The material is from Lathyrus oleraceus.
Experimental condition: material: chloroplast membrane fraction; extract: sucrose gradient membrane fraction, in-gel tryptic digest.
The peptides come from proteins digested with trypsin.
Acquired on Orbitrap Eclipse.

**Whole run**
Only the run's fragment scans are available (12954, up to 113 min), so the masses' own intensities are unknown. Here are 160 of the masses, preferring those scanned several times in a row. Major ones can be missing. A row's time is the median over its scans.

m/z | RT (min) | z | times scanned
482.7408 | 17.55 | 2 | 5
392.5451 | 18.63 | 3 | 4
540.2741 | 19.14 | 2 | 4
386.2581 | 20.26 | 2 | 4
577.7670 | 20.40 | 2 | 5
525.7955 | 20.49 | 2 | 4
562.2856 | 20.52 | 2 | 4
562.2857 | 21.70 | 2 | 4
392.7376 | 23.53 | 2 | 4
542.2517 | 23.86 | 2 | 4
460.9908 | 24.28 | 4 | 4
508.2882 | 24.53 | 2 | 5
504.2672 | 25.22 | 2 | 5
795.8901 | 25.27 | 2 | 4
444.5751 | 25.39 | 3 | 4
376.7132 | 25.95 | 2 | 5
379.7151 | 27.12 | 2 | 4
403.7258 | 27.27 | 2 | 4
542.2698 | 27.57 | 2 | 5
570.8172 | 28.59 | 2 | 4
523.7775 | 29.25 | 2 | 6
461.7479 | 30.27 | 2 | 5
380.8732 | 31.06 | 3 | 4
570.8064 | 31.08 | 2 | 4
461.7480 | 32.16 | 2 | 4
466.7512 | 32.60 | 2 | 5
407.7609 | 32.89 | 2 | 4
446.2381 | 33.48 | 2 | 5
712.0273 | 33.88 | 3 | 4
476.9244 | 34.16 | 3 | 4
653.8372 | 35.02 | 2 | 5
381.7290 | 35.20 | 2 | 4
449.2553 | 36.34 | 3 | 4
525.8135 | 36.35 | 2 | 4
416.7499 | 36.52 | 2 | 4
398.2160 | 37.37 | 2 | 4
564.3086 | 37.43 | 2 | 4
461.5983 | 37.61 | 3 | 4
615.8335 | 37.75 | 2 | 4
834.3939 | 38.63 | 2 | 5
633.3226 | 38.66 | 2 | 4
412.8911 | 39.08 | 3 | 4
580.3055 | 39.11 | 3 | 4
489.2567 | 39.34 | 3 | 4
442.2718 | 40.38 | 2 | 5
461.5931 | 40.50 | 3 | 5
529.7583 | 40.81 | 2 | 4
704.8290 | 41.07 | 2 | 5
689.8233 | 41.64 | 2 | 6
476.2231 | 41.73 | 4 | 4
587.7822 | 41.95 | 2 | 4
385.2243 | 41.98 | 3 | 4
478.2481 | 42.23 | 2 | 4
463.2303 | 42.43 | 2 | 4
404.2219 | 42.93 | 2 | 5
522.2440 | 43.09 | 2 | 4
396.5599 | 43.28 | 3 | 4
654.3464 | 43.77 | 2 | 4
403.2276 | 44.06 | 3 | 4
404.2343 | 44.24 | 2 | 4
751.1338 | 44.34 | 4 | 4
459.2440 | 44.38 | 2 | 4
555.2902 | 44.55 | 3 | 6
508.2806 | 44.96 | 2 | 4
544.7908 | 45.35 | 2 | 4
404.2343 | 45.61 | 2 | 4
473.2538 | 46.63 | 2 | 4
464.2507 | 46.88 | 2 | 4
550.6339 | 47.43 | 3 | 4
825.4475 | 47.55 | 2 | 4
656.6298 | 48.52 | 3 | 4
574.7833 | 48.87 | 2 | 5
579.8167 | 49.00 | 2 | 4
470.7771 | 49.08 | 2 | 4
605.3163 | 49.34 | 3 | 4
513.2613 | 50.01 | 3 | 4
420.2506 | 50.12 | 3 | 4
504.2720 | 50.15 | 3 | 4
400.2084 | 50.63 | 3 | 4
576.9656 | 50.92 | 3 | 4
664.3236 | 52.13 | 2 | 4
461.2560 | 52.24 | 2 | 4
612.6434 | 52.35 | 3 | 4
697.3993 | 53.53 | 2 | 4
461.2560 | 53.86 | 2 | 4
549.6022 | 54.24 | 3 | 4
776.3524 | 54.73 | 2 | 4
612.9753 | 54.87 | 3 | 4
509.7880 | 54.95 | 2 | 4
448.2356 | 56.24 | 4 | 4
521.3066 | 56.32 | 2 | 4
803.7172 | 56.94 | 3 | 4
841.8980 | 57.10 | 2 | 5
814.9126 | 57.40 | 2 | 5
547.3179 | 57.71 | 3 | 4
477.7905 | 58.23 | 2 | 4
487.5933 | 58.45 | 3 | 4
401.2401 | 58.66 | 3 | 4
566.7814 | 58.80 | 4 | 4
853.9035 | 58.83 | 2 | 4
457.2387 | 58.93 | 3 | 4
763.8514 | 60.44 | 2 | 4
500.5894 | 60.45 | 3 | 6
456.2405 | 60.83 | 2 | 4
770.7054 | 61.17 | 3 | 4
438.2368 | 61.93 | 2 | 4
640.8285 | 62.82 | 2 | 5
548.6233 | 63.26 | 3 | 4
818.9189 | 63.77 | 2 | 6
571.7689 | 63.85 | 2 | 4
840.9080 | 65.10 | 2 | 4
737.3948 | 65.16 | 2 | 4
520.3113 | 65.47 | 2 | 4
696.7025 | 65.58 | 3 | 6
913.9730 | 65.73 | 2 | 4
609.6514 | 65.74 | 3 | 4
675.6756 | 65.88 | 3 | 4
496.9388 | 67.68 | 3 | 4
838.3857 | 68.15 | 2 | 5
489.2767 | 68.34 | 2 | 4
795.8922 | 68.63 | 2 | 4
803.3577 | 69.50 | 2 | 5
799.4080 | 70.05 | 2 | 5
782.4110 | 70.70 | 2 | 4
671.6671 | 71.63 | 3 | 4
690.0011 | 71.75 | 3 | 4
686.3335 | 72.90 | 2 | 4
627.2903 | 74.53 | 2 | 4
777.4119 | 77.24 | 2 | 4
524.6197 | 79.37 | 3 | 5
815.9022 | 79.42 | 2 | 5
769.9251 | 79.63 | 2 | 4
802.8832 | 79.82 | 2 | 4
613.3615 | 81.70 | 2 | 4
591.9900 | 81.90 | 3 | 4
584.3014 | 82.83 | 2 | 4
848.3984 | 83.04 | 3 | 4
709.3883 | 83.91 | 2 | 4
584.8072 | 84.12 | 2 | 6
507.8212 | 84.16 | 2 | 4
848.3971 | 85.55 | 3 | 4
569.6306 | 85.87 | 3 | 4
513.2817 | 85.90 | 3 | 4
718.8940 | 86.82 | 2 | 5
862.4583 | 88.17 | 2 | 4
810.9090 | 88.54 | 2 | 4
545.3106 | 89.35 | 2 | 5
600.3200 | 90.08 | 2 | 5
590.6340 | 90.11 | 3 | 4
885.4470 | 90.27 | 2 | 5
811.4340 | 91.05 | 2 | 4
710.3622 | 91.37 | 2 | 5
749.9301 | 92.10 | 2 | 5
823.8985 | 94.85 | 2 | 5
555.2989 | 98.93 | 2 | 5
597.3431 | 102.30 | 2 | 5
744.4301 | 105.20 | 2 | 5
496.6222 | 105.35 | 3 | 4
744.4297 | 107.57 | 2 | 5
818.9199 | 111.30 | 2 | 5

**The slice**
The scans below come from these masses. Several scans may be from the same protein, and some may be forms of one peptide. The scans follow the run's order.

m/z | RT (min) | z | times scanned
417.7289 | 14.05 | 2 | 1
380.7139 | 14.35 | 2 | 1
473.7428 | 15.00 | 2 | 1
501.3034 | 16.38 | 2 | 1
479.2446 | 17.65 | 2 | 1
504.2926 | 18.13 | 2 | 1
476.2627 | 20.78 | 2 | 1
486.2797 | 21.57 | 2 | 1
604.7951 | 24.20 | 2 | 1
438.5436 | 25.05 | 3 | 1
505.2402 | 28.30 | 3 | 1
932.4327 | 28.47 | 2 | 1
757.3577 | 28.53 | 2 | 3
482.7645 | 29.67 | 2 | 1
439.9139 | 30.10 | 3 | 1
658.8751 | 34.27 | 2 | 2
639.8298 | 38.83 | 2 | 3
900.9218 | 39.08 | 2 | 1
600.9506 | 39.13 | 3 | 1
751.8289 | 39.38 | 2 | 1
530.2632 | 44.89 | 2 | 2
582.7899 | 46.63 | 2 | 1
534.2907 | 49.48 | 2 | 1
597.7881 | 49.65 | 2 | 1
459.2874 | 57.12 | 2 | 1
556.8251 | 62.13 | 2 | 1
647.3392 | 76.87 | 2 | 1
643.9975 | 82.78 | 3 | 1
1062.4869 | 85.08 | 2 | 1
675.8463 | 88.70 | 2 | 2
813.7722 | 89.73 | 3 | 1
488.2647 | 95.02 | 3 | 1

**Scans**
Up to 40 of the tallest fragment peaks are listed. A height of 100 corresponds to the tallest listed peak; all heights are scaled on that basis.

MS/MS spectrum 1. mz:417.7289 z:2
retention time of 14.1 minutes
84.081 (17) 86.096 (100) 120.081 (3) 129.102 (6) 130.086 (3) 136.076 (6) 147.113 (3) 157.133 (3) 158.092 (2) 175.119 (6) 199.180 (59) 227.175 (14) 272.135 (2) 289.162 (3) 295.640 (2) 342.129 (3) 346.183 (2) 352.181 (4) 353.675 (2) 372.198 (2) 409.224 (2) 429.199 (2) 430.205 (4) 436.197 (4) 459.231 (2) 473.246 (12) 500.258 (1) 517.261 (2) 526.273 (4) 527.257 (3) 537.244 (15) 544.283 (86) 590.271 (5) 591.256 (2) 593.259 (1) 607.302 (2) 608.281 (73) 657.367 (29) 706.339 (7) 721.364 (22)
Putative peptide: ILATM[Oxidation]NR
Posterior probability: 99%
Protein: CBM20 domain-containing protein (KIW84_021965, A0A9D5B621)
Peak assignments: 86.096 -> imm. L/I | 158.092 -> y(1)-NH3 | 175.119 -> y(1) | 199.180 -> a(2) | 227.175 -> b(2) | 272.135 -> y(2)-NH3 | 289.162 -> y(2) | 295.640 -> y(5)-H2O++ | 352.181 -> y(6)-H2O++ | 372.198 -> y(3)-CH4SO | 436.197 -> y(3) | 473.246 -> y(4)-CH4SO | 537.244 -> y(4) | 544.283 -> y(5)-CH4SO | 590.271 -> y(5)-H2O | 591.256 -> y(5)-NH3 | 608.281 -> y(5) | 657.367 -> y(6)-CH4SO | 721.364 -> y(6)

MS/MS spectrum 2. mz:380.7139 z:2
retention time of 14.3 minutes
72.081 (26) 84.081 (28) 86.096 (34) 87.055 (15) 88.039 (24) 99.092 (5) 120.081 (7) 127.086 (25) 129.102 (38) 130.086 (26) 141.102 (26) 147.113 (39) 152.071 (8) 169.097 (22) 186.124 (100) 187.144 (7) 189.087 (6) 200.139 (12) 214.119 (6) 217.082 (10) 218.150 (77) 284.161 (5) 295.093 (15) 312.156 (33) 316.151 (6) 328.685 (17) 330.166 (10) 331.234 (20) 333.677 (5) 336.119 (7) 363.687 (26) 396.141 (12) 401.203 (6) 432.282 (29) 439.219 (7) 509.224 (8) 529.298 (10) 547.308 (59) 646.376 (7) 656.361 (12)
Putative peptide: NVDTIAK
Posterior probability: 99%
Protein: ATP synthase subunit O, mitochondrial (KIW84_055786, A0A9D5AKD5)
Peak assignments: 72.081 -> imm. V | 84.081 -> imm. K-NH3 | 86.096 -> imm. L/I | 87.055 -> a(1) | 88.039 -> imm. D | 129.102 -> y(1)-H2O | 130.086 -> y(1)-NH3 | 147.113 -> y(1) | 186.124 -> a(2) | 189.087 -> int DT-CO | 200.139 -> y(2)-H2O | 214.119 -> b(2) | 217.082 -> int DT | 218.150 -> y(2) | 312.156 -> int DTI-H2O | 316.151 -> int VDT | 330.166 -> int DTI | 331.234 -> y(3) | 401.203 -> int DTIA | 432.282 -> y(4) | 529.298 -> y(5)-H2O | 547.308 -> y(5) | 646.376 -> y(6)

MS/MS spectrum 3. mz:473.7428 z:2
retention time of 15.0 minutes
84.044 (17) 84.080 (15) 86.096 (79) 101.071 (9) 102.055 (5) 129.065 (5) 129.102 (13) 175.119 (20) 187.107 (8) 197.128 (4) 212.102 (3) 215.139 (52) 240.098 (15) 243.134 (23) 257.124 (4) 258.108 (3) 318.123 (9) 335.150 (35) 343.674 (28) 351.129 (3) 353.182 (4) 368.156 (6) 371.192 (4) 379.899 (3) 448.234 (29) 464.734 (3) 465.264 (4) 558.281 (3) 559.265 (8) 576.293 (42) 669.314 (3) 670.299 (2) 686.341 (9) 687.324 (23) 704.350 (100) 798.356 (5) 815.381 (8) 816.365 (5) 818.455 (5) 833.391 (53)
Putative peptide: IEQQIC[Carbamidomethyl]R
Posterior probability: 99%
Protein: CBM20 domain-containing protein (KIW84_021965, A0A9D5B621)
Peak assignments: 84.044 -> imm. E-H2O | 86.096 -> imm. L/I | 101.071 -> imm. Q | 102.055 -> imm. E | 175.119 -> y(1) | 215.139 -> a(2) | 240.098 -> int EQ-H2O | 243.134 -> b(2) | 257.124 -> int QQ | 258.108 -> int EQ | 318.123 -> y(2)-NH3 | 335.150 -> y(2) | 353.182 -> b(3)-H2O | 371.192 -> b(3) | 448.234 -> y(3) | 464.734 -> precursor-H2O++ | 558.281 -> y(4)-H2O | 559.265 -> y(4)-NH3 | 576.293 -> y(4) | 687.324 -> y(5)-NH3 | 704.350 -> y(5) | 815.381 -> y(6)-H2O | 816.365 -> y(6)-NH3 | 833.391 -> y(6)

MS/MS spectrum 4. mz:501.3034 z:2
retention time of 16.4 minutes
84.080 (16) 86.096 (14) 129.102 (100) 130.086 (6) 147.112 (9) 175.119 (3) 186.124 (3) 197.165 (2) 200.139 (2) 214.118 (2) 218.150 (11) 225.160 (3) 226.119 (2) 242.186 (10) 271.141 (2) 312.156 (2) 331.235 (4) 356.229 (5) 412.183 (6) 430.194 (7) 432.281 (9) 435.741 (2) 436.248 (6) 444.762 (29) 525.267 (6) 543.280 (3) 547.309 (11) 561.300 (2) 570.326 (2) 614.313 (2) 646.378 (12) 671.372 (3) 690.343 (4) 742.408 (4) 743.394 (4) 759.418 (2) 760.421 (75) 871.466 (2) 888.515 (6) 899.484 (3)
Relative to scan 2, the neutral mass is about 241.18 Da heavier. Recurring here: scan 2's y(1), y(2), y(3), y(4), y(5) and y(6).
Putative peptide: LKNVDTIAK
Posterior probability: 99%
Protein: ATP synthase subunit O, mitochondrial (KIW84_055786, A0A9D5AKD5)
Peak assignments: 84.080 -> imm. K-NH3 | 86.096 -> imm. L/I | 129.102 -> y(1)-H2O | 130.086 -> y(1)-NH3 | 147.112 -> y(1) | 186.124 -> int NV-CO | 200.139 -> y(2)-H2O | 214.118 -> int NV | 218.150 -> y(2) | 225.160 -> b(2)-NH3 | 242.186 -> b(2) | 331.235 -> y(3) | 356.229 -> b(3) | 430.194 -> int NVDT | 432.281 -> y(4) | 436.248 -> y(8)-NH3++ | 444.762 -> y(8)++ | 547.309 -> y(5) | 570.326 -> b(5) | 646.378 -> y(6) | 671.372 -> b(6) | 742.408 -> y(7)-H2O | 743.394 -> y(7)-NH3 | 760.421 -> y(7) | 888.515 -> y(8)

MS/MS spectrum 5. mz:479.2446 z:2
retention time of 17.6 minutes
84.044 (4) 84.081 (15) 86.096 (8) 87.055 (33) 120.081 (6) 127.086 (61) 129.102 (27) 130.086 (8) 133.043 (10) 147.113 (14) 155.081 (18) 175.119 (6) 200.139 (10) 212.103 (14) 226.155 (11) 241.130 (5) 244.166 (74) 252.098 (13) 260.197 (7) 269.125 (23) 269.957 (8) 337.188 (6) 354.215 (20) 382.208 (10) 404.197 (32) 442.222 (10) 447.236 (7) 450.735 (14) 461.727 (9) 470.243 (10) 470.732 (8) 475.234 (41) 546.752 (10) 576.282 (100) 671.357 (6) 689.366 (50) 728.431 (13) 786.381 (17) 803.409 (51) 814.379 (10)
Putative peptide: GPNLTAC[Carbamidomethyl]PK
Posterior probability: 99%
Protein: CBM20 domain-containing protein (KIW84_021965, A0A9D5B621)
Peak assignments: 84.081 -> imm. K-NH3 | 86.096 -> imm. L/I | 87.055 -> imm. N | 127.086 -> a(2) | 129.102 -> y(1)-H2O | 130.086 -> y(1)-NH3 | 133.043 -> imm. C(cam) | 147.113 -> y(1) | 155.081 -> b(2) | 212.103 -> int PN | 226.155 -> y(2)-H2O | 241.130 -> a(3) | 244.166 -> y(2) | 252.098 -> b(3)-NH3 | 269.125 -> b(3) | 354.215 -> a(4) | 382.208 -> b(4) | 404.197 -> y(3) | 442.222 -> y(8)-NH3++ | 450.735 -> y(8)++ | 470.243 -> precursor-H2O++ | 470.732 -> precursor-NH3++ | 475.234 -> y(4) | 576.282 -> y(5) | 671.357 -> y(6)-H2O | 689.366 -> y(6) | 786.381 -> y(7)-NH3 | 803.409 -> y(7)

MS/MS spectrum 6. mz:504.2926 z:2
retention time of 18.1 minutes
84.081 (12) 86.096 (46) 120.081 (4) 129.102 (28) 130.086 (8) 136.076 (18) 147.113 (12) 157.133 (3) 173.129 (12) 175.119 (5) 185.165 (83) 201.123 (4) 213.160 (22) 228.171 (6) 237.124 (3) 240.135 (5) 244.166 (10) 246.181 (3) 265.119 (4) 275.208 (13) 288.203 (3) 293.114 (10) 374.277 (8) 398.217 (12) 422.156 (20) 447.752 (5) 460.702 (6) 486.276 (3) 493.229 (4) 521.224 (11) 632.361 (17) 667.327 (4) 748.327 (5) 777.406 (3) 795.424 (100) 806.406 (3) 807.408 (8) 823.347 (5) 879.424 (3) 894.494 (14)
Putative peptide: LVYEEVKK
Posterior probability: 99%
Protein: CBM20 domain-containing protein (KIW84_021965, A0A9D5B621)
Peak assignments: 84.081 -> imm. K-NH3 | 86.096 -> imm. L/I | 129.102 -> y(1)-H2O | 130.086 -> y(1)-NH3 | 136.076 -> imm. Y | 147.113 -> y(1) | 185.165 -> a(2) | 213.160 -> b(2) | 228.171 -> int VK | 265.119 -> int YE-CO | 275.208 -> y(2) | 293.114 -> int YE | 374.277 -> y(3) | 398.217 -> y(6)++ | 422.156 -> int YEE | 447.752 -> y(7)++ | 521.224 -> int VYEE | 632.361 -> y(5) | 795.424 -> y(6) | 894.494 -> y(7)

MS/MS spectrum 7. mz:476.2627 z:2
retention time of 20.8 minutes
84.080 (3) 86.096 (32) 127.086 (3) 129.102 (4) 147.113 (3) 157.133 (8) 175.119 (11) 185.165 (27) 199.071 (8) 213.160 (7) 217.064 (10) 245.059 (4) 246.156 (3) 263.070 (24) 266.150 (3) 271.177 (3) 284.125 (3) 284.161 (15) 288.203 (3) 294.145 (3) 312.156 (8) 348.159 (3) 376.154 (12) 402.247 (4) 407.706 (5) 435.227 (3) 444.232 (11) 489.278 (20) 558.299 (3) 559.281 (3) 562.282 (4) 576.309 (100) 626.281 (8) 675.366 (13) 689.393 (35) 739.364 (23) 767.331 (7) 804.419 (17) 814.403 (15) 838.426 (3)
Putative peptide: LVLSM[Oxidation]SASK
Posterior probability: 99%
Protein: quinol--cytochrome-c reductase (KIW84_033120, A0A9D4XW23)
Peak assignments: 84.080 -> imm. K-NH3 | 86.096 -> imm. L/I | 129.102 -> y(1)-H2O | 147.113 -> y(1) | 185.165 -> a(2) | 213.160 -> b(2) | 348.159 -> int LSM[Oxidation] | 562.282 -> y(6)-CH4SO | 626.281 -> y(6) | 675.366 -> y(7)-CH4SO | 739.364 -> y(7) | 838.426 -> y(8)
Likely interfering peptide: M[Oxidation]DISSNIR [z=2] - 175.119 -> y(1) | 263.070 -> b(2) | 288.203 -> y(2) | 376.154 -> b(3) | 402.247 -> y(3) | 489.278 -> y(4) | 576.309 -> y(5) | 689.393 -> y(6) | 804.419 -> y(7)

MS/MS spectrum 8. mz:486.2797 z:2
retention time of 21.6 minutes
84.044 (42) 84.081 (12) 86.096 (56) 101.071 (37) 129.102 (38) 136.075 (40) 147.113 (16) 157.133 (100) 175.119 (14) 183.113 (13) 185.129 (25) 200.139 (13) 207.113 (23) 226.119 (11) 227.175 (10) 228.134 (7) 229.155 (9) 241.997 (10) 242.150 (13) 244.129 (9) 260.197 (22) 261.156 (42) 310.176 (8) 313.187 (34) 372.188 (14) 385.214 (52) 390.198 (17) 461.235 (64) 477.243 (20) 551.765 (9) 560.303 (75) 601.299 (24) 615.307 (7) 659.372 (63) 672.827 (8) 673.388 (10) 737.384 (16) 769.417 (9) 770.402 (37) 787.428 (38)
Putative peptide: ALQVVAENK
Posterior probability: 99%
Protein: Uncharacterized protein (KIW84_041391, A0A9D5AL90)
Peak assignments: 84.044 -> imm. E-H2O | 84.081 -> imm. K-NH3 | 86.096 -> imm. L/I | 101.071 -> imm. Q | 129.102 -> y(1)-H2O | 147.113 -> y(1) | 157.133 -> a(2) | 185.129 -> b(2) | 200.139 -> int QV-CO | 228.134 -> int QV | 242.150 -> int LQ | 244.129 -> y(2)-NH3 | 261.156 -> y(2) | 313.187 -> b(3) | 372.188 -> y(3)-H2O | 385.214 -> y(7)-H2O++ | 390.198 -> y(3) | 461.235 -> y(4) | 560.303 -> y(5) | 659.372 -> y(6) | 769.417 -> y(7)-H2O | 770.402 -> y(7)-NH3 | 787.428 -> y(7)

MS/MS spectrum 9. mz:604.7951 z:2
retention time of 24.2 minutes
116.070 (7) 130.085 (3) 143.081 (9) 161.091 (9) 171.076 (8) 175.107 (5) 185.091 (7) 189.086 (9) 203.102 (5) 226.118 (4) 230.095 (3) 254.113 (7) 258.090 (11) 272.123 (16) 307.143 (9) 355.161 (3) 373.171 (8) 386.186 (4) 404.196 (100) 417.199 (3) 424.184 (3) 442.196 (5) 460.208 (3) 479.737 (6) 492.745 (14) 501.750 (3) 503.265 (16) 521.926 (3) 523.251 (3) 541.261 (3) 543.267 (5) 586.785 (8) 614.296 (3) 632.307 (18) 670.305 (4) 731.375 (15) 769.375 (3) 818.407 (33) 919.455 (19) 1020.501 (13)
Putative peptide: STTTSVEVPC[Carbamidomethyl]K
Posterior probability: 99%
Protein: CBM20 domain-containing protein (KIW84_021965, A0A9D5B621)
Peak assignments: 130.085 -> y(1)-NH3 | 161.091 -> a(2) | 171.076 -> b(2)-H2O | 175.107 -> int TT-CO | 185.091 -> int TT-H2O | 189.086 -> b(2) | 203.102 -> int TT | 230.095 -> int PC[Carbamidomethyl]-CO | 258.090 -> int PC[Carbamidomethyl] | 272.123 -> b(3)-H2O | 307.143 -> y(2) | 373.171 -> b(4)-H2O | 386.186 -> y(3)-H2O | 404.196 -> y(3) | 417.199 -> int TSVE | 460.208 -> b(5)-H2O | 501.750 -> y(9)-H2O++ | 503.265 -> y(4) | 614.296 -> y(5)-H2O | 632.307 -> y(5) | 731.375 -> y(6) | 818.407 -> y(7) | 919.455 -> y(8) | 1020.501 -> y(9)

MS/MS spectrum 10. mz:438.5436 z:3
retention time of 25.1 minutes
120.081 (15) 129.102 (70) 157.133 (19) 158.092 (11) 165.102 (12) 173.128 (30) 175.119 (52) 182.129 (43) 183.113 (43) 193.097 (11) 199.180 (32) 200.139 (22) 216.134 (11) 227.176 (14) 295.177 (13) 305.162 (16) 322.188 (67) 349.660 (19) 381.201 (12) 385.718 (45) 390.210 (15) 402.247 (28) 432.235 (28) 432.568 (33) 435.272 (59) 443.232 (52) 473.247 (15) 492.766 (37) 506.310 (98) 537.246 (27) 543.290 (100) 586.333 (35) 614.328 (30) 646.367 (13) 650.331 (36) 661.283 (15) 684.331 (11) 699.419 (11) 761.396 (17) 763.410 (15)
Putative peptide: SKDGTN[Deamidated]GM[Oxidation]AIFR
Posterior probability: 90%
Protein: Photosystem II reaction center Psb28 protein (KIW84_061754, A0A9D5A4L6)
Peak assignments: 120.081 -> imm. F | 158.092 -> y(1)-NH3 | 175.119 -> y(1) | 216.134 -> b(2) | 305.162 -> y(2)-NH3 | 322.188 -> y(2) | 435.272 -> y(3) | 506.310 -> y(4) | 646.367 -> y(6)-CH4SO | 661.283 -> b(7) | 761.396 -> y(7)-CH4SO

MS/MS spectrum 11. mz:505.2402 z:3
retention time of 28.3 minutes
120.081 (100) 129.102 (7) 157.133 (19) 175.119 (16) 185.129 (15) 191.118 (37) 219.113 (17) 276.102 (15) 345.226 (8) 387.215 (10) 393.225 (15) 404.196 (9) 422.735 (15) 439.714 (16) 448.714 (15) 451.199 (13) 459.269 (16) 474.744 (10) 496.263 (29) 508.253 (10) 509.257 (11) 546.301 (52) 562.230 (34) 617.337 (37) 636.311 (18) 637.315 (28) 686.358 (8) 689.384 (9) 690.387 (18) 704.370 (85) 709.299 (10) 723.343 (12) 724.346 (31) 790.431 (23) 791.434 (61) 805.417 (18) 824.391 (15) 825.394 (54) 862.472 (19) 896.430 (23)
Putative peptide: M[Oxidation]QTGQFTSASNAVR
Posterior probability: 99%
Protein: S-adenosylmethionine carrier 1 (KIW84_071365, A0A9D4ZUQ4)
Peak assignments: 120.081 -> imm. F | 175.119 -> y(1) | 276.102 -> b(2) | 345.226 -> y(3) | 459.269 -> y(4) | 546.301 -> y(5) | 562.230 -> b(5) | 617.337 -> y(6) | 686.358 -> y(7)-H2O | 704.370 -> y(7) | 709.299 -> b(6) | 805.417 -> y(8)

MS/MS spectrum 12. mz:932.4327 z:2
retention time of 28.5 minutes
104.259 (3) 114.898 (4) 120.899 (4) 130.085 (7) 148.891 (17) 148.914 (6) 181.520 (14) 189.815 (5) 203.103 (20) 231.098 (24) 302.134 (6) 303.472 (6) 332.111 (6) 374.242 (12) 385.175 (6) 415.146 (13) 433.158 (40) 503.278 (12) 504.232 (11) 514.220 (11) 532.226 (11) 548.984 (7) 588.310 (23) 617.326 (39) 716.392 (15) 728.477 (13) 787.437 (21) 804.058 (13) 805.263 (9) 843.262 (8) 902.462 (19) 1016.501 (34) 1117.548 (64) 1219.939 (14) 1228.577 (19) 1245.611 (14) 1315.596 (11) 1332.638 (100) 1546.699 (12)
Putative peptide: TESDVSQTNDAVNEQVK
Posterior probability: 99%
Protein: CBM20 domain-containing protein (KIW84_021965, A0A9D5B621)
Peak assignments: 130.085 -> y(1)-NH3 | 203.103 -> a(2) | 231.098 -> b(2) | 302.134 -> int SDV | 332.111 -> int ESD | 374.242 -> y(3) | 415.146 -> b(4)-H2O | 433.158 -> b(4) | 503.278 -> y(4) | 504.232 -> a(5) | 514.220 -> b(5)-H2O | 532.226 -> b(5) | 617.326 -> y(5) | 716.392 -> y(6) | 787.437 -> y(7) | 902.462 -> y(8) | 1016.501 -> y(9) | 1117.548 -> y(10) | 1228.577 -> y(11)-NH3 | 1245.611 -> y(11) | 1332.638 -> y(12)

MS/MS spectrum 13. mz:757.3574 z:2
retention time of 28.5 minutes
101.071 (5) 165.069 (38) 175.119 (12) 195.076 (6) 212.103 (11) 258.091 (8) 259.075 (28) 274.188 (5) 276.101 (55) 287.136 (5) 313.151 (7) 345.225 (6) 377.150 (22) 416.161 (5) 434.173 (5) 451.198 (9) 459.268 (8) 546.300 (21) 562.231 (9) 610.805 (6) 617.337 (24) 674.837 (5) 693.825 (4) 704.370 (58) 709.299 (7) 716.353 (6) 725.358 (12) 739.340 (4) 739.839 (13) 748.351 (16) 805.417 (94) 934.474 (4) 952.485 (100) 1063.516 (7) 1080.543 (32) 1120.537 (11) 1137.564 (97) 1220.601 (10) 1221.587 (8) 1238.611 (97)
The same neutral mass as scan 11, in a different charge state and at about the same time. Recurring here: that scan's b(6), y(1), y(3), y(4), y(5), y(6), y(7) and y(8).
Putative peptide: M[Oxidation]QTGQFTSASNAVR
Posterior probability: 99%
Protein: S-adenosylmethionine carrier 1 (KIW84_071365, A0A9D4ZUQ4)
Peak assignments: 101.071 -> imm. Q | 175.119 -> y(1) | 212.103 -> b(2)-CH4SO | 258.091 -> b(2)-H2O | 259.075 -> b(2)-NH3 | 274.188 -> y(2) | 276.101 -> b(2) | 287.136 -> int QTG | 313.151 -> b(3)-CH4SO | 345.225 -> y(3) | 377.150 -> b(3) | 416.161 -> b(4)-H2O | 434.173 -> b(4) | 459.268 -> y(4) | 546.300 -> y(5) | 562.231 -> b(5) | 610.805 -> y(12)-H2O++ | 617.337 -> y(6) | 674.837 -> y(13)-H2O++ | 704.370 -> y(7) | 709.299 -> b(6) | 725.358 -> precursor-CH4SO++ | 748.351 -> precursor-H2O++ | 805.417 -> y(8) | 934.474 -> y(9)-H2O | 952.485 -> y(9) | 1063.516 -> y(10)-NH3 | 1080.543 -> y(10) | 1120.537 -> y(11)-NH3 | 1137.564 -> y(11) | 1220.601 -> y(12)-H2O | 1221.587 -> y(12)-NH3 | 1238.611 -> y(12)

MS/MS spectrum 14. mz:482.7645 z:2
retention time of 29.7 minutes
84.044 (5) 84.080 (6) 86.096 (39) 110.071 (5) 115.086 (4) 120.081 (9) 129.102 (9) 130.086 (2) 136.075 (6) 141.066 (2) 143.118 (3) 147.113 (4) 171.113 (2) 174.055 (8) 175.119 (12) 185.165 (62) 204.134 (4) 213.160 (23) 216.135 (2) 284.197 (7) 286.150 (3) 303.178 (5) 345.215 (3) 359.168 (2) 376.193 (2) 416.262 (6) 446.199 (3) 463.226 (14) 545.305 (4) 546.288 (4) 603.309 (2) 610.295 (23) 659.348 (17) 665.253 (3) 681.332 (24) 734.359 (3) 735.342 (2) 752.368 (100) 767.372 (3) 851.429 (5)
Putative peptide: LVAAFSNSR
Posterior probability: 99%
Protein: Uncharacterized protein (KIW84_064100, A0A9D4WBP2)
Peak assignments: 86.096 -> imm. L/I | 120.081 -> imm. F | 143.118 -> int VA-CO | 171.113 -> int VA | 175.119 -> y(1) | 185.165 -> a(2) | 213.160 -> b(2) | 284.197 -> b(3) | 359.168 -> y(3)-NH3 | 376.193 -> y(3) | 446.199 -> y(4)-NH3 | 463.226 -> y(4) | 610.295 -> y(5) | 681.332 -> y(6) | 734.359 -> y(7)-H2O | 735.342 -> y(7)-NH3 | 752.368 -> y(7) | 851.429 -> y(8)

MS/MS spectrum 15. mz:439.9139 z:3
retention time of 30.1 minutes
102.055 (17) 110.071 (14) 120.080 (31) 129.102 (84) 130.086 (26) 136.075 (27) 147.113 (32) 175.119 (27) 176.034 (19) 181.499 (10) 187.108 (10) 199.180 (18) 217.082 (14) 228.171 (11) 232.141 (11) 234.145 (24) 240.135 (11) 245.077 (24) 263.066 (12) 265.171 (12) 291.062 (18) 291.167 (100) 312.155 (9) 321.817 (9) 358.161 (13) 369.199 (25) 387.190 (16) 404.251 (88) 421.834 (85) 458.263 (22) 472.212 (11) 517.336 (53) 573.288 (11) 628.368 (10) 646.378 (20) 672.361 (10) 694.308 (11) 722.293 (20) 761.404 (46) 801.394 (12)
Putative peptide: VKETVN[Deamidated]EIIGSK
Posterior probability: 99%
Protein: Cyanobacterial aminoacyl-tRNA synthetase CAAD domain-containing protein (KIW84_045588, A0A9D4XJG1)
Peak assignments: 102.055 -> imm. E | 129.102 -> y(1)-H2O | 130.086 -> y(1)-NH3 | 147.113 -> y(1) | 217.082 -> int N[Deamidated]E-CO | 228.171 -> b(2) | 234.145 -> y(2) | 245.077 -> int N[Deamidated]E | 291.167 -> y(3) | 358.161 -> int N[Deamidated]EI | 404.251 -> y(4) | 458.263 -> b(4) | 517.336 -> y(5) | 628.368 -> y(6)-H2O | 646.378 -> y(6) | 672.361 -> b(6) | 761.404 -> y(7) | 801.394 -> b(7)

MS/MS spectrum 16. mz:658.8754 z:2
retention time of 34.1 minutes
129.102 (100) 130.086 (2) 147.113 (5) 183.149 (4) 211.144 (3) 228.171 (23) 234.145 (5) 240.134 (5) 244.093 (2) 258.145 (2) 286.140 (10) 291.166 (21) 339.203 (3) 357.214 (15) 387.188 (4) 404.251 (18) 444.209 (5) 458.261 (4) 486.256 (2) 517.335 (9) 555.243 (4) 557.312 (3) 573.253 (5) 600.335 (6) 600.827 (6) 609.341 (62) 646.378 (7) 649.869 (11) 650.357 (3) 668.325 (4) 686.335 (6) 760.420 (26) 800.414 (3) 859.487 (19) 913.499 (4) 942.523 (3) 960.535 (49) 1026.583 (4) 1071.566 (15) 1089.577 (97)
Compared with scan 15, this peptide measures about 0.98 Da lighter. Shared peaks include scan 15's b(2), b(4), y(1), y(2), y(3), y(4), y(5) and y(6). Shifted by that mass: that scan's b(7) to 800.414, y(7) to 760.420.
Putative peptide: VKETVNEIIGSK
Posterior probability: 99%
Protein: Cyanobacterial aminoacyl-tRNA synthetase CAAD domain-containing protein (KIW84_045588, A0A9D4XJG1)
Peak assignments: 129.102 -> y(1)-H2O | 130.086 -> y(1)-NH3 | 147.113 -> y(1) | 211.144 -> b(2)-NH3 | 228.171 -> b(2) | 234.145 -> y(2) | 240.134 -> int KE-H2O | 244.093 -> int NE | 258.145 -> int KE | 291.166 -> y(3) | 339.203 -> b(3)-H2O | 357.214 -> b(3) | 404.251 -> y(4) | 444.209 -> int ETVN | 458.261 -> b(4) | 517.335 -> y(5) | 600.335 -> y(11)-H2O++ | 600.827 -> y(11)-NH3++ | 609.341 -> y(11)++ | 646.378 -> y(6) | 649.869 -> precursor-H2O++ | 650.357 -> precursor-NH3++ | 760.420 -> y(7) | 800.414 -> b(7) | 859.487 -> y(8) | 913.499 -> b(8) | 942.523 -> y(9)-H2O | 960.535 -> y(9) | 1026.583 -> b(9) | 1071.566 -> y(10)-H2O | 1089.577 -> y(10)

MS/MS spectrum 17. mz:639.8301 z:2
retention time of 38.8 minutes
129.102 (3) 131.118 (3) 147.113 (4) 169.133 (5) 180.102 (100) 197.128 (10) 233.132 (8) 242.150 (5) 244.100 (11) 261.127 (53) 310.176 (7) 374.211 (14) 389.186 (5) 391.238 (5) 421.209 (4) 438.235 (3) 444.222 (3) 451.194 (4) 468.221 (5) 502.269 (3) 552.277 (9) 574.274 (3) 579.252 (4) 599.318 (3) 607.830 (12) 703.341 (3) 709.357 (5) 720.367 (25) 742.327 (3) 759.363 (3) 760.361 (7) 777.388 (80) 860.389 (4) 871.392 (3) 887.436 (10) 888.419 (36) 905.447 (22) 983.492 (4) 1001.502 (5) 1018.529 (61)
Putative peptide: LM[Oxidation]IQGPANQYK
Posterior probability: 99%
Protein: S-adenosylmethionine carrier 1 (KIW84_071365, A0A9D4ZUQ4)
Peak assignments: 129.102 -> y(1)-H2O | 147.113 -> y(1) | 197.128 -> b(2)-CH4SO | 233.132 -> a(2) | 242.150 -> int IQ | 261.127 -> b(2) | 310.176 -> y(2) | 374.211 -> b(3) | 389.186 -> int M[Oxidation]IQ | 421.209 -> y(3)-NH3 | 438.235 -> y(3) | 502.269 -> b(4) | 552.277 -> y(4) | 607.830 -> precursor-CH4SO++ | 703.341 -> y(6)-NH3 | 720.367 -> y(6) | 760.361 -> y(7)-NH3 | 777.388 -> y(7) | 888.419 -> y(8)-NH3 | 905.447 -> y(8) | 1001.502 -> y(9)-NH3 | 1018.529 -> y(9)

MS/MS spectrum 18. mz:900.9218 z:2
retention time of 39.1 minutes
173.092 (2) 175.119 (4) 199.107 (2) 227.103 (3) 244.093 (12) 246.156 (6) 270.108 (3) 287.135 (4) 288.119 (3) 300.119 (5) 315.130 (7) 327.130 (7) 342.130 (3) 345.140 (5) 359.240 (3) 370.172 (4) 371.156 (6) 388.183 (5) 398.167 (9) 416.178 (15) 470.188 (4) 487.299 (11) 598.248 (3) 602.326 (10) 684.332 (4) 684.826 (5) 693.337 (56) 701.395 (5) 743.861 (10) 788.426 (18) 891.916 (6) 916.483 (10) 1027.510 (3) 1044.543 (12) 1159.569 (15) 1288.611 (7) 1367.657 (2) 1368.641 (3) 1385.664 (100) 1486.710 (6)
Putative peptide: GADATPEDQQSVDQIAR
Posterior probability: 99%
Protein: Plastid-lipid-associated protein 4 (KIW84_015819, A0A9D5BRU4)
Peak assignments: 173.092 -> int AT | 175.119 -> y(1) | 199.107 -> int TP | 227.103 -> int PE | 244.093 -> b(3) | 246.156 -> y(2) | 270.108 -> int DAT-H2O | 287.135 -> a(4) | 288.119 -> int DAT | 315.130 -> b(4) | 342.130 -> int PED | 359.240 -> y(3) | 388.183 -> a(5) | 398.167 -> b(5)-H2O | 416.178 -> b(5) | 470.188 -> int PEDQ | 487.299 -> y(4) | 598.248 -> int PEDQQ | 602.326 -> y(5) | 684.332 -> y(12)-H2O++ | 684.826 -> y(12)-NH3++ | 693.337 -> y(12)++ | 701.395 -> y(6) | 743.861 -> y(13)++ | 788.426 -> y(7) | 891.916 -> precursor-H2O++ | 916.483 -> y(8) | 1027.510 -> y(9)-NH3 | 1044.543 -> y(9) | 1159.569 -> y(10) | 1288.611 -> y(11) | 1367.657 -> y(12)-H2O | 1368.641 -> y(12)-NH3 | 1385.664 -> y(12) | 1486.710 -> y(13)

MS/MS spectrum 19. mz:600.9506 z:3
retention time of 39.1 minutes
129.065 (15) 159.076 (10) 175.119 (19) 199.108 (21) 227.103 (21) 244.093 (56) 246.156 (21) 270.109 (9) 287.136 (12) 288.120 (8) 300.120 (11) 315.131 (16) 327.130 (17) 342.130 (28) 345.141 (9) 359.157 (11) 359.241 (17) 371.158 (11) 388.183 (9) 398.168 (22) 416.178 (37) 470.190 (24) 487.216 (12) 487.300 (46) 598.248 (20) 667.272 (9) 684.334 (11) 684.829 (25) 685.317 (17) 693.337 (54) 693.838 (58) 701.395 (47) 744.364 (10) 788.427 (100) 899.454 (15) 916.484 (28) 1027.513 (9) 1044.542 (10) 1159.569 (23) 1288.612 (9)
Same neutral mass as scan 18, in a different charge state and at about the same time. Recurring here: that scan's y(4), y(6), y(7), y(8), y(9), y(10), y(11) and y(12)++.
Putative peptide: GADATPEDQQSVDQIAR
Posterior probability: 99%
Protein: Plastid-lipid-associated protein 4 (KIW84_015819, A0A9D5BRU4)
Peak assignments: 129.065 -> b(2) | 175.119 -> y(1) | 199.108 -> int TP | 227.103 -> int PE | 244.093 -> b(3) | 246.156 -> y(2) | 270.109 -> int DAT-H2O | 287.136 -> a(4) | 288.120 -> int DAT | 315.131 -> b(4) | 342.130 -> int PED | 359.157 -> int ADAT | 359.241 -> y(3) | 388.183 -> a(5) | 398.168 -> b(5)-H2O | 416.178 -> b(5) | 470.190 -> int PEDQ | 487.300 -> y(4) | 598.248 -> int PEDQQ | 684.334 -> y(12)-H2O++ | 684.829 -> y(12)-NH3++ | 693.337 -> y(12)++ | 693.838 -> y(12)++ 13C | 701.395 -> y(6) | 788.427 -> y(7) | 899.454 -> y(8)-NH3 | 916.484 -> y(8) | 1027.513 -> y(9)-NH3 | 1044.542 -> y(9) | 1159.569 -> y(10) | 1288.612 -> y(11)

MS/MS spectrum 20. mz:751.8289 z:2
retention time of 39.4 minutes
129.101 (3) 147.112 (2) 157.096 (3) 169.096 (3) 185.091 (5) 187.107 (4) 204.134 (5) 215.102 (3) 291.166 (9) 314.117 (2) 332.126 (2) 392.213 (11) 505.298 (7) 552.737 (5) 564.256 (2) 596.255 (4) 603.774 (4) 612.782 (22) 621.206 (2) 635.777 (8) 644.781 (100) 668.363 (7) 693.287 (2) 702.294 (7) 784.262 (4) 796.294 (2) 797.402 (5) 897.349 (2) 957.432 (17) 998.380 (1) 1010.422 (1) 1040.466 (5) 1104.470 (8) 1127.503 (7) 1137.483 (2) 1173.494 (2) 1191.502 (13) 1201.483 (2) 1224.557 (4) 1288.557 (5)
Putative peptide: VDPSM[Oxidation]C[Carbamidomethyl]EYLTSGK
Posterior probability: 99%
Protein: CBM20 domain-containing protein (KIW84_021965, A0A9D5B621)
Peak assignments: 129.101 -> y(1)-H2O | 147.112 -> y(1) | 157.096 -> int PS-CO | 185.091 -> int PS | 187.107 -> a(2) | 204.134 -> y(2) | 215.102 -> b(2) | 291.166 -> y(3) | 314.117 -> int PSM[Oxidation]-H2O | 332.126 -> int PSM[Oxidation] | 392.213 -> y(4) | 505.298 -> y(5) | 552.737 -> y(9)++ | 564.256 -> y(10)-CH4SO++ | 596.255 -> y(10)++ | 612.782 -> y(11)-CH4SO++ | 635.777 -> y(11)-H2O++ | 644.781 -> y(11)++ | 668.363 -> y(6) | 693.287 -> y(12)-H2O++ | 702.294 -> y(12)++ | 784.262 -> int PSM[Oxidation]C[Carbamidomethyl]EY | 797.402 -> y(7) | 957.432 -> y(8) | 1040.466 -> y(9)-CH4SO | 1104.470 -> y(9) | 1127.503 -> y(10)-CH4SO | 1173.494 -> y(10)-H2O | 1191.502 -> y(10) | 1224.557 -> y(11)-CH4SO | 1288.557 -> y(11)

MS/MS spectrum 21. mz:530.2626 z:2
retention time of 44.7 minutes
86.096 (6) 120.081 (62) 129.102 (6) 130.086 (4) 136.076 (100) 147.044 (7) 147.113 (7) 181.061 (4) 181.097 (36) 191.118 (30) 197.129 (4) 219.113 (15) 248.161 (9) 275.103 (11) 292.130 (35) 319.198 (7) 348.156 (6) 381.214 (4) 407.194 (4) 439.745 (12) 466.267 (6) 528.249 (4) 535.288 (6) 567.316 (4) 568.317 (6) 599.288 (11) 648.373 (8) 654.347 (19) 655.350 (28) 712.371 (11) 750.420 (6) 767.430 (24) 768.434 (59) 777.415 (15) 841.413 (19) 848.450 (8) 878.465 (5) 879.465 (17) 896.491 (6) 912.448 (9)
Putative peptide: FAELAM[Oxidation]AYK
Posterior probability: 99%
Protein: ATP synthase subunit O, mitochondrial (KIW84_055786, A0A9D5AKD5)
Peak assignments: 86.096 -> imm. L/I | 120.081 -> imm. F | 129.102 -> y(1)-H2O | 130.086 -> y(1)-NH3 | 136.076 -> imm. Y | 147.113 -> y(1) | 191.118 -> a(2) | 219.113 -> b(2) | 348.156 -> b(3) | 381.214 -> y(3) | 528.249 -> y(4) | 535.288 -> y(5)-CH4SO | 599.288 -> y(5) | 648.373 -> y(6)-CH4SO | 712.371 -> y(6) | 777.415 -> y(7)-CH4SO | 841.413 -> y(7) | 848.450 -> y(8)-CH4SO | 912.448 -> y(8)
Likely interfering peptide: YQISTFATK [z=2] - 248.161 -> y(2) | 292.130 -> b(2) | 319.198 -> y(3) | 466.267 -> y(4) | 567.316 -> y(5) | 654.347 -> y(6) | 767.430 -> y(7)

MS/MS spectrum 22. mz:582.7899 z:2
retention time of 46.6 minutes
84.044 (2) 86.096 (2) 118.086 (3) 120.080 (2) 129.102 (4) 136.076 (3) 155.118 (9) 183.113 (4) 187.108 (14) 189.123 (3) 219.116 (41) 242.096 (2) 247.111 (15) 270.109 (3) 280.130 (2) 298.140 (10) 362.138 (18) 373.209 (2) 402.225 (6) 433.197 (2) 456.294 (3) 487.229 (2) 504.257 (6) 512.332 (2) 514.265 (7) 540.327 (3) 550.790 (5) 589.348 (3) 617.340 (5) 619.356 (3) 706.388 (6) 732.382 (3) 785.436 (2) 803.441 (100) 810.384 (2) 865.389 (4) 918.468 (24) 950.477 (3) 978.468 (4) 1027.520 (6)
Putative peptide: M[Oxidation]VDPSYRIPA
Posterior probability: 99%
Protein: Plastid-lipid-associated protein 4 (KIW84_015819, A0A9D5BRU4)
Peak assignments: 86.096 -> imm. L/I | 136.076 -> imm. Y | 183.113 -> b(2)-CH4SO | 187.108 -> y(2) | 219.116 -> a(2) | 247.111 -> b(2) | 298.140 -> b(3)-CH4SO | 362.138 -> b(3) | 402.225 -> y(7)++ | 433.197 -> b(7)++ | 456.294 -> y(4) | 504.257 -> int PSYR | 550.790 -> precursor-CH4SO++ | 617.340 -> int PSYRI | 619.356 -> y(5) | 706.388 -> y(6) | 785.436 -> y(7)-H2O | 803.441 -> y(7) | 865.389 -> b(7) | 918.468 -> y(8) | 950.477 -> a(8) | 978.468 -> b(8)

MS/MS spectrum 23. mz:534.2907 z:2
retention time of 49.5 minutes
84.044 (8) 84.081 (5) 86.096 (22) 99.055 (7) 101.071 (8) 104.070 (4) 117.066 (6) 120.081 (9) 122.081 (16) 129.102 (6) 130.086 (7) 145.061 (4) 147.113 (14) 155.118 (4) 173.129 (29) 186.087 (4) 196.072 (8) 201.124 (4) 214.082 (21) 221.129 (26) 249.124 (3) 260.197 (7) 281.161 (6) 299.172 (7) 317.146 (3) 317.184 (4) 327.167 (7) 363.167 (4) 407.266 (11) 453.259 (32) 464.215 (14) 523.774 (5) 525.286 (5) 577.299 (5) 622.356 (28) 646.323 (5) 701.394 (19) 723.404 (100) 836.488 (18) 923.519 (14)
Putative peptide: GSSITSQFIK
Posterior probability: 99%
Protein: ATP synthase subunit O, mitochondrial (KIW84_055786, A0A9D5AKD5)
Peak assignments: 84.044 -> imm. Q-NH3 | 84.081 -> imm. K-NH3 | 86.096 -> imm. L/I | 101.071 -> imm. Q | 117.066 -> a(2) | 120.081 -> imm. F | 129.102 -> y(1)-H2O | 130.086 -> y(1)-NH3 | 145.061 -> b(2) | 147.113 -> y(1) | 173.129 -> int SI-CO | 201.124 -> int SI | 214.082 -> b(3)-H2O | 260.197 -> y(2) | 317.146 -> int TSQ | 327.167 -> b(4)-H2O | 363.167 -> int SQF | 407.266 -> y(3) | 453.259 -> y(8)-H2O++ | 464.215 -> int TSQF | 525.286 -> precursor-H2O++ | 622.356 -> y(5) | 723.404 -> y(6) | 836.488 -> y(7) | 923.519 -> y(8)

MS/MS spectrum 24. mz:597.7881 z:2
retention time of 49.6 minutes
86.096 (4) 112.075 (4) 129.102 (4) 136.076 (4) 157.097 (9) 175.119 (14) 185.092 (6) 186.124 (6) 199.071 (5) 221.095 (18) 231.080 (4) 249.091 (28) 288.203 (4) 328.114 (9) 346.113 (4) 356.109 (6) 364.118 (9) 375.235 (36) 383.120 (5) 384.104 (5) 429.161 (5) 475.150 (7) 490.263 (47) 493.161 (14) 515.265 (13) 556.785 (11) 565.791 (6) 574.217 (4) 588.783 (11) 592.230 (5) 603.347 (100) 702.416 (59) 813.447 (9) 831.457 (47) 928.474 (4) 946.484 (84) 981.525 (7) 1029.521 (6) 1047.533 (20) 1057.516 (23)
Putative peptide: M[Oxidation]TDEVLDSIR
Posterior probability: 99%
Protein: Peptide deformylase (KIW84_035079, A0A9D4Y5R4)
Peak assignments: 86.096 -> imm. L/I | 175.119 -> y(1) | 185.092 -> b(2)-CH4SO | 221.095 -> a(2) | 231.080 -> b(2)-H2O | 249.091 -> b(2) | 288.203 -> y(2) | 364.118 -> b(3) | 375.235 -> y(3) | 429.161 -> b(4)-CH4SO | 475.150 -> b(4)-H2O | 490.263 -> y(4) | 493.161 -> b(4) | 515.265 -> y(9)-H2O++ | 565.791 -> precursor-CH4SO++ | 574.217 -> b(5)-H2O | 588.783 -> precursor-H2O++ | 592.230 -> b(5) | 603.347 -> y(5) | 702.416 -> y(6) | 813.447 -> y(7)-H2O | 831.457 -> y(7) | 928.474 -> y(8)-H2O | 946.484 -> y(8) | 1029.521 -> y(9)-H2O | 1047.533 -> y(9)

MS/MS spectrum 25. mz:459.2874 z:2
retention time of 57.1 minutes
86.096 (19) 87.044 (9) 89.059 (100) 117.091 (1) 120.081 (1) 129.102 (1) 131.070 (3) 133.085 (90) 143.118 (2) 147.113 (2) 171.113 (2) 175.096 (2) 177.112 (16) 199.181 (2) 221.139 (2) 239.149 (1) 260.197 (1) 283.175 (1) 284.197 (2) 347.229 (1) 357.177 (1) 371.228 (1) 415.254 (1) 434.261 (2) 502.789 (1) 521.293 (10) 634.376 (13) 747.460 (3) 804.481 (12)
Putative peptide: LGILSSSLK
Posterior probability: 99%
Protein: CBM20 domain-containing protein (KIW84_021965, A0A9D5B621)
Peak assignments: 86.096 -> imm. L/I | 129.102 -> y(1)-H2O | 143.118 -> a(2) | 147.113 -> y(1) | 171.113 -> b(2) | 260.197 -> y(2) | 284.197 -> b(3) | 347.229 -> y(3) | 371.228 -> int GILS | 434.261 -> y(4) | 521.293 -> y(5) | 634.376 -> y(6) | 747.460 -> y(7) | 804.481 -> y(8)

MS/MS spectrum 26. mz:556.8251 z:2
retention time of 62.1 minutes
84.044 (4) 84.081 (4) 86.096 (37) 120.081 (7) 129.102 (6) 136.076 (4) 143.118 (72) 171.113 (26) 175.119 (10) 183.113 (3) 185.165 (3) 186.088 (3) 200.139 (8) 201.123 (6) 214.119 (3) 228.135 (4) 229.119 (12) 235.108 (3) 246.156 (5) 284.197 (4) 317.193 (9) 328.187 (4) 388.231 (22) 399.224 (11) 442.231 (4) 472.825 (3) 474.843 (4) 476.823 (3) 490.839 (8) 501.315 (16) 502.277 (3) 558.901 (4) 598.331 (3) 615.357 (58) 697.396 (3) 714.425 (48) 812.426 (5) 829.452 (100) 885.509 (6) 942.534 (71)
Putative peptide: AVIDVNLAAAR
Posterior probability: 99%
Protein: CBM20 domain-containing protein (KIW84_021965, A0A9D5B621)
Peak assignments: 86.096 -> imm. L/I | 143.118 -> a(2) | 171.113 -> b(2) | 175.119 -> y(1) | 200.139 -> int NL-CO | 201.123 -> int ID-CO | 214.119 -> int VN | 228.135 -> int NL | 229.119 -> int ID | 246.156 -> y(2) | 284.197 -> b(3) | 317.193 -> y(3) | 328.187 -> int VID | 388.231 -> y(4) | 399.224 -> b(4) | 442.231 -> int IDVN | 501.315 -> y(5) | 598.331 -> y(6)-NH3 | 615.357 -> y(6) | 697.396 -> y(7)-NH3 | 714.425 -> y(7) | 812.426 -> y(8)-NH3 | 829.452 -> y(8) | 942.534 -> y(9)

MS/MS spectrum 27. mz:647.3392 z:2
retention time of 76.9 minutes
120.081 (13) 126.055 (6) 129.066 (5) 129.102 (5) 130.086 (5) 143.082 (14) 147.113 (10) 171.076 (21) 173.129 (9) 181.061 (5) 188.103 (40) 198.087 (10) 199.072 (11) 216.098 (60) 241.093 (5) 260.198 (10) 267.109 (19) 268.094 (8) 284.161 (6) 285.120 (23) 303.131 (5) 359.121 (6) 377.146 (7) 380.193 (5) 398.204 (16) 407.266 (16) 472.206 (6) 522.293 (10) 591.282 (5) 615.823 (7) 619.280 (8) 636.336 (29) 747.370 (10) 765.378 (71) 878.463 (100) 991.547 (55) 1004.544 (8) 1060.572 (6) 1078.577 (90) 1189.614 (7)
Putative peptide: NTSLLENDFLK
Posterior probability: 99%
Protein: CBM20 domain-containing protein (KIW84_021965, A0A9D5B621)
Peak assignments: 120.081 -> imm. F | 129.102 -> y(1)-H2O | 130.086 -> y(1)-NH3 | 147.113 -> y(1) | 188.103 -> a(2) | 198.087 -> b(2)-H2O | 199.072 -> b(2)-NH3 | 216.098 -> b(2) | 260.198 -> y(2) | 285.120 -> b(3)-H2O | 303.131 -> b(3) | 359.121 -> int END | 377.146 -> int NDF | 398.204 -> b(4)-H2O | 407.266 -> y(3) | 472.206 -> int LEND | 522.293 -> y(4) | 636.336 -> y(5) | 747.370 -> y(6)-H2O | 765.378 -> y(6) | 878.463 -> y(7) | 991.547 -> y(8) | 1060.572 -> y(9)-H2O | 1078.577 -> y(9)

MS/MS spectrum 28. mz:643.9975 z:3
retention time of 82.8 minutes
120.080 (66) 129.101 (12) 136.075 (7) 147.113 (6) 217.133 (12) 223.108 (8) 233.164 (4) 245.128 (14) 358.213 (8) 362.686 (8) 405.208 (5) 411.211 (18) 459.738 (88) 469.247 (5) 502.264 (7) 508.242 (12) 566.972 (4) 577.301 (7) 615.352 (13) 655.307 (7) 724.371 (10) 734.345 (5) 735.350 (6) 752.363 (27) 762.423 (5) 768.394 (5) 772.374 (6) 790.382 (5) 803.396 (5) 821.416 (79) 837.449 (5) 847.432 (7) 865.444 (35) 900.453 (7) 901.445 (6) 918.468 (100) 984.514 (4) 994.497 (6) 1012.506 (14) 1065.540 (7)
Putative peptide: SYKEPFIFPPFNQSTK
Posterior probability: 99%
Protein: CBM20 domain-containing protein (KIW84_021965, A0A9D5B621)
Peak assignments: 120.080 -> imm. F | 129.101 -> y(1)-H2O | 136.075 -> imm. Y | 147.113 -> y(1) | 217.133 -> int PF-CO | 223.108 -> a(2) | 245.128 -> int PF | 358.213 -> int PFI | 362.686 -> y(6)++ | 411.211 -> y(7)++ | 459.738 -> y(8)++ | 502.264 -> int KEPF | 508.242 -> b(4) | 577.301 -> y(5) | 724.371 -> y(6) | 734.345 -> b(6)-H2O | 752.363 -> b(6) | 803.396 -> y(7)-H2O | 821.416 -> y(7) | 837.449 -> a(7) | 847.432 -> b(7)-H2O | 865.444 -> b(7) | 900.453 -> y(8)-H2O | 901.445 -> y(8)-NH3 | 918.468 -> y(8) | 984.514 -> a(8) | 994.497 -> b(8)-H2O | 1012.506 -> b(8) | 1065.540 -> y(9)

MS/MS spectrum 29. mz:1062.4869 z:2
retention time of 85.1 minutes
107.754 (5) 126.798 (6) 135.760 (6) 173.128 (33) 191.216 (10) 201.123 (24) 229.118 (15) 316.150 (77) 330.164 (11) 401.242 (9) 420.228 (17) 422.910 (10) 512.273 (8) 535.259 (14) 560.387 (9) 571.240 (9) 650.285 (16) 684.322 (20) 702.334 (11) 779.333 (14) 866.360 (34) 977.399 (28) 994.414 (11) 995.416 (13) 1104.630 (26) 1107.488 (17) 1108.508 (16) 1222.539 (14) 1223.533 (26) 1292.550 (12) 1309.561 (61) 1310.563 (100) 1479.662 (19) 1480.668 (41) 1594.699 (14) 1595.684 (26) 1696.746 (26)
Putative peptide: SIDLTDGISDIQSEDDC[Carbamidomethyl]LK
Posterior probability: 99%
Protein: CBM20 domain-containing protein (KIW84_021965, A0A9D5B621)
Peak assignments: 173.128 -> a(2) | 201.123 -> b(2) | 229.118 -> int ID | 316.150 -> b(3) | 420.228 -> y(3) | 512.273 -> b(5)-H2O | 535.259 -> y(4) | 650.285 -> y(5) | 684.322 -> b(7)-H2O | 702.334 -> b(7) | 779.333 -> y(6) | 866.360 -> y(7) | 977.399 -> y(8)-NH3 | 994.414 -> y(8) | 995.416 -> y(8) 13C | 1107.488 -> y(9) | 1222.539 -> y(10) | 1292.550 -> y(11)-NH3 | 1309.561 -> y(11) | 1479.662 -> y(13) | 1594.699 -> y(14)

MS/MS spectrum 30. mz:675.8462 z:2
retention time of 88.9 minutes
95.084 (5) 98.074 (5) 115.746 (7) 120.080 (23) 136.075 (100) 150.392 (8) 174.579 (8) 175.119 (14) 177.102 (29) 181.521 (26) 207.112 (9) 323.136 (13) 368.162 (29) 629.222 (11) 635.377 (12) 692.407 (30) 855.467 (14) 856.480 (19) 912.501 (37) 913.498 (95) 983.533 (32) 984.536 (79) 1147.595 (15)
Putative peptide: GFYAGYGSFLLR
Posterior probability: 99%
Protein: S-adenosylmethionine carrier 1 (KIW84_071365, A0A9D4ZUQ4)
Peak assignments: 120.080 -> imm. F | 136.075 -> imm. Y | 175.119 -> y(1) | 177.102 -> a(2) | 368.162 -> b(3) | 635.377 -> y(5) | 692.407 -> y(6) | 855.467 -> y(7) | 912.501 -> y(8) | 983.533 -> y(9)

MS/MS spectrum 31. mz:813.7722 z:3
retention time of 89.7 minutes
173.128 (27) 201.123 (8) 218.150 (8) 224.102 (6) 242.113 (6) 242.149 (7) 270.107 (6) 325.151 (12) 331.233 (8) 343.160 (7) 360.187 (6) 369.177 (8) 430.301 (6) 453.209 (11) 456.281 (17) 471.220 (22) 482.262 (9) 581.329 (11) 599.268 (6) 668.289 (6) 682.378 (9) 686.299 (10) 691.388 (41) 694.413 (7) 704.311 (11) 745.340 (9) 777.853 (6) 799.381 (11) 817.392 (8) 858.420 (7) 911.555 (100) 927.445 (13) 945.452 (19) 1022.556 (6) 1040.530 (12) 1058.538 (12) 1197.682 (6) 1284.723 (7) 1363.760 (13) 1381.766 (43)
Putative peptide: TVEGTSELQIPSGTQPGDVLVLAK
Posterior probability: 90%
Protein: DnaJ homologue (P92424)
Peak assignments: 173.128 -> a(2) | 201.123 -> b(2) | 218.150 -> y(2) | 224.102 -> int PSG-H2O | 242.113 -> int PSG | 242.149 -> int LQ | 270.107 -> int PGD | 331.233 -> y(3) | 343.160 -> int PSGT | 369.177 -> b(4)-H2O | 430.301 -> y(4) | 456.281 -> y(9)++ | 471.220 -> int PSGTQ | 482.262 -> int PGDVL | 581.329 -> int PGDVLV | 682.378 -> y(14)-H2O++ | 686.299 -> b(7)-H2O | 691.388 -> y(14)++ | 704.311 -> b(7) | 799.381 -> b(8)-H2O | 817.392 -> b(8) | 911.555 -> y(9) | 927.445 -> b(9)-H2O | 945.452 -> b(9) | 1040.530 -> b(10)-H2O | 1058.538 -> b(10) | 1197.682 -> y(12) | 1284.723 -> y(13) | 1363.760 -> y(14)-H2O | 1381.766 -> y(14)

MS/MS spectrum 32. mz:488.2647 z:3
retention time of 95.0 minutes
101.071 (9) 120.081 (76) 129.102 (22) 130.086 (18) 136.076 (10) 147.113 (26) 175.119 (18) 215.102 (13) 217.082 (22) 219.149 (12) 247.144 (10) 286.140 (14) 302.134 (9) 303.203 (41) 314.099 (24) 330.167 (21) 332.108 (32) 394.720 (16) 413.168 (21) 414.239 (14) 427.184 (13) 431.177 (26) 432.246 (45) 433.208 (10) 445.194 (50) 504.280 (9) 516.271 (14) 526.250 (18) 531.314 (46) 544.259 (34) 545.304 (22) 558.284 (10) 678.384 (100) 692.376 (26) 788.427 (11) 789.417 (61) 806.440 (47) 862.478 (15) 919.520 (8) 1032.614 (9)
Putative peptide: VDSELLQFVEGVK
Posterior probability: 99%
Protein: ATP synthase subunit O, mitochondrial (KIW84_055786, A0A9D5AKD5)
Peak assignments: 101.071 -> imm. Q | 120.081 -> imm. F | 129.102 -> y(1)-H2O | 130.086 -> y(1)-NH3 | 147.113 -> y(1) | 215.102 -> b(2) | 217.082 -> int SE | 219.149 -> int FV-CO | 247.144 -> int FV | 286.140 -> int VEG | 302.134 -> b(3) | 303.203 -> y(3) | 314.099 -> int DSE-H2O | 330.167 -> int SEL | 332.108 -> int DSE | 394.720 -> y(7)-H2O++ | 413.168 -> b(4)-H2O | 414.239 -> y(4)-H2O | 431.177 -> b(4) | 432.246 -> y(4) | 433.208 -> int FVEG | 445.194 -> int DSEL | 526.250 -> b(5)-H2O | 531.314 -> y(5) | 544.259 -> b(5) | 678.384 -> y(6) | 788.427 -> y(7)-H2O | 789.417 -> y(7)-NH3 | 806.440 -> y(7) | 919.520 -> y(8) | 1032.614 -> y(9)

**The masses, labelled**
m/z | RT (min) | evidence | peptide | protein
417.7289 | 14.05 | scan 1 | ILATM[Oxidation]NR | CBM20 domain-containing protein (A0A9D5B621)
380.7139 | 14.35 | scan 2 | NVDTIAK | ATP synthase subunit O, mitochondrial (A0A9D5AKD5)
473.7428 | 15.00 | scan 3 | IEQQIC[Carbamidomethyl]R | CBM20 domain-containing protein (A0A9D5B621)
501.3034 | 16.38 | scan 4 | LKNVDTIAK | ATP synthase subunit O, mitochondrial (A0A9D5AKD5)
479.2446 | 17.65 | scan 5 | GPNLTAC[Carbamidomethyl]PK | CBM20 domain-containing protein (A0A9D5B621)
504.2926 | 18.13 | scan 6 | LVYEEVKK | CBM20 domain-containing protein (A0A9D5B621)
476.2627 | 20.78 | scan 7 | LVLSM[Oxidation]SASK | quinol--cytochrome-c reductase (A0A9D4XW23)
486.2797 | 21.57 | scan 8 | ALQVVAENK | Uncharacterized protein (A0A9D5AL90)
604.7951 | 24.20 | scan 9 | STTTSVEVPC[Carbamidomethyl]K | CBM20 domain-containing protein (A0A9D5B621)
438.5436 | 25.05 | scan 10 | SKDGTN[Deamidated]GM[Oxidation]AIFR | Photosystem II reaction center Psb28 protein (A0A9D5A4L6)
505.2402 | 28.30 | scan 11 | M[Oxidation]QTGQFTSASNAVR | S-adenosylmethionine carrier 1 (A0A9D4ZUQ4)
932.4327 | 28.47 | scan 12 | TESDVSQTNDAVNEQVK | CBM20 domain-containing protein (A0A9D5B621)
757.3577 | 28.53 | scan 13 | M[Oxidation]QTGQFTSASNAVR | S-adenosylmethionine carrier 1 (A0A9D4ZUQ4)
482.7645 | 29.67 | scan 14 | LVAAFSNSR | Uncharacterized protein (A0A9D4WBP2)
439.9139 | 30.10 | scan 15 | VKETVN[Deamidated]EIIGSK | Cyanobacterial aminoacyl-tRNA synthetase CAAD domain-containing protein (A0A9D4XJG1)
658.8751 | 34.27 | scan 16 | VKETVNEIIGSK | Cyanobacterial aminoacyl-tRNA synthetase CAAD domain-containing protein (A0A9D4XJG1)
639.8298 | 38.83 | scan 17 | LM[Oxidation]IQGPANQYK | S-adenosylmethionine carrier 1 (A0A9D4ZUQ4)
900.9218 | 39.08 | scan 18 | GADATPEDQQSVDQIAR | Plastid-lipid-associated protein 4 (A0A9D5BRU4)
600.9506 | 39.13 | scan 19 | GADATPEDQQSVDQIAR | Plastid-lipid-associated protein 4 (A0A9D5BRU4)
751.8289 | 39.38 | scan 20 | VDPSM[Oxidation]C[Carbamidomethyl]EYLTSGK | CBM20 domain-containing protein (A0A9D5B621)
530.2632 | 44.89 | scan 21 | FAELAM[Oxidation]AYK | ATP synthase subunit O, mitochondrial (A0A9D5AKD5)
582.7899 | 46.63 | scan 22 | M[Oxidation]VDPSYRIPA | Plastid-lipid-associated protein 4 (A0A9D5BRU4)
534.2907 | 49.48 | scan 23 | GSSITSQFIK | ATP synthase subunit O, mitochondrial (A0A9D5AKD5)
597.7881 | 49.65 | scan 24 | M[Oxidation]TDEVLDSIR | Peptide deformylase (A0A9D4Y5R4)
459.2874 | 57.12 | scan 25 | LGILSSSLK | CBM20 domain-containing protein (A0A9D5B621)
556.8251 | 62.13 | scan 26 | AVIDVNLAAAR | CBM20 domain-containing protein (A0A9D5B621)
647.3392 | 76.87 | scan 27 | NTSLLENDFLK | CBM20 domain-containing protein (A0A9D5B621)
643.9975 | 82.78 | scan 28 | SYKEPFIFPPFNQSTK | CBM20 domain-containing protein (A0A9D5B621)
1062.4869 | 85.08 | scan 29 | SIDLTDGISDIQSEDDC[Carbamidomethyl]LK | CBM20 domain-containing protein (A0A9D5B621)
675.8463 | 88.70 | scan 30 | GFYAGYGSFLLR | S-adenosylmethionine carrier 1 (A0A9D4ZUQ4)
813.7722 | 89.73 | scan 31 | TVEGTSELQIPSGTQPGDVLVLAK | DnaJ homologue (P92424)
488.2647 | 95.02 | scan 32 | VDSELLQFVEGVK | ATP synthase subunit O, mitochondrial (A0A9D5AKD5)

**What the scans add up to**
- Scans 1, 3, 5, 6, 9, 12, 20, 25, 26, 27, 28 and 29: 12 peptides of CBM20 domain-containing protein (KIW84_021965, A0A9D5B621). These scans cover residues 67-77, 215-225, 281-297, 390-405, 421-439, 546-554, 760-770, 800-807, 865-878, 895-907 and 911-919 of its 977 residues.
- Scans 2, 4, 21, 23 and 32: 5 peptides of ATP synthase subunit O, mitochondrial (KIW84_055786, A0A9D5AKD5). These scans cover residues 84-106, 145-153 and 155-163 of its 244 residues.
- Scans 11, 13, 17 and 30: 3 peptides of S-adenosylmethionine carrier 1 (KIW84_071365, A0A9D4ZUQ4). These scans cover residues 158-171, 181-192 and 249-259 of its 324 residues.
- Scans 18, 19 and 22: 2 peptides of Plastid-lipid-associated protein 4 (KIW84_015819, A0A9D5BRU4). These scans cover residues 91-107 and 236-245 of its 245 residues.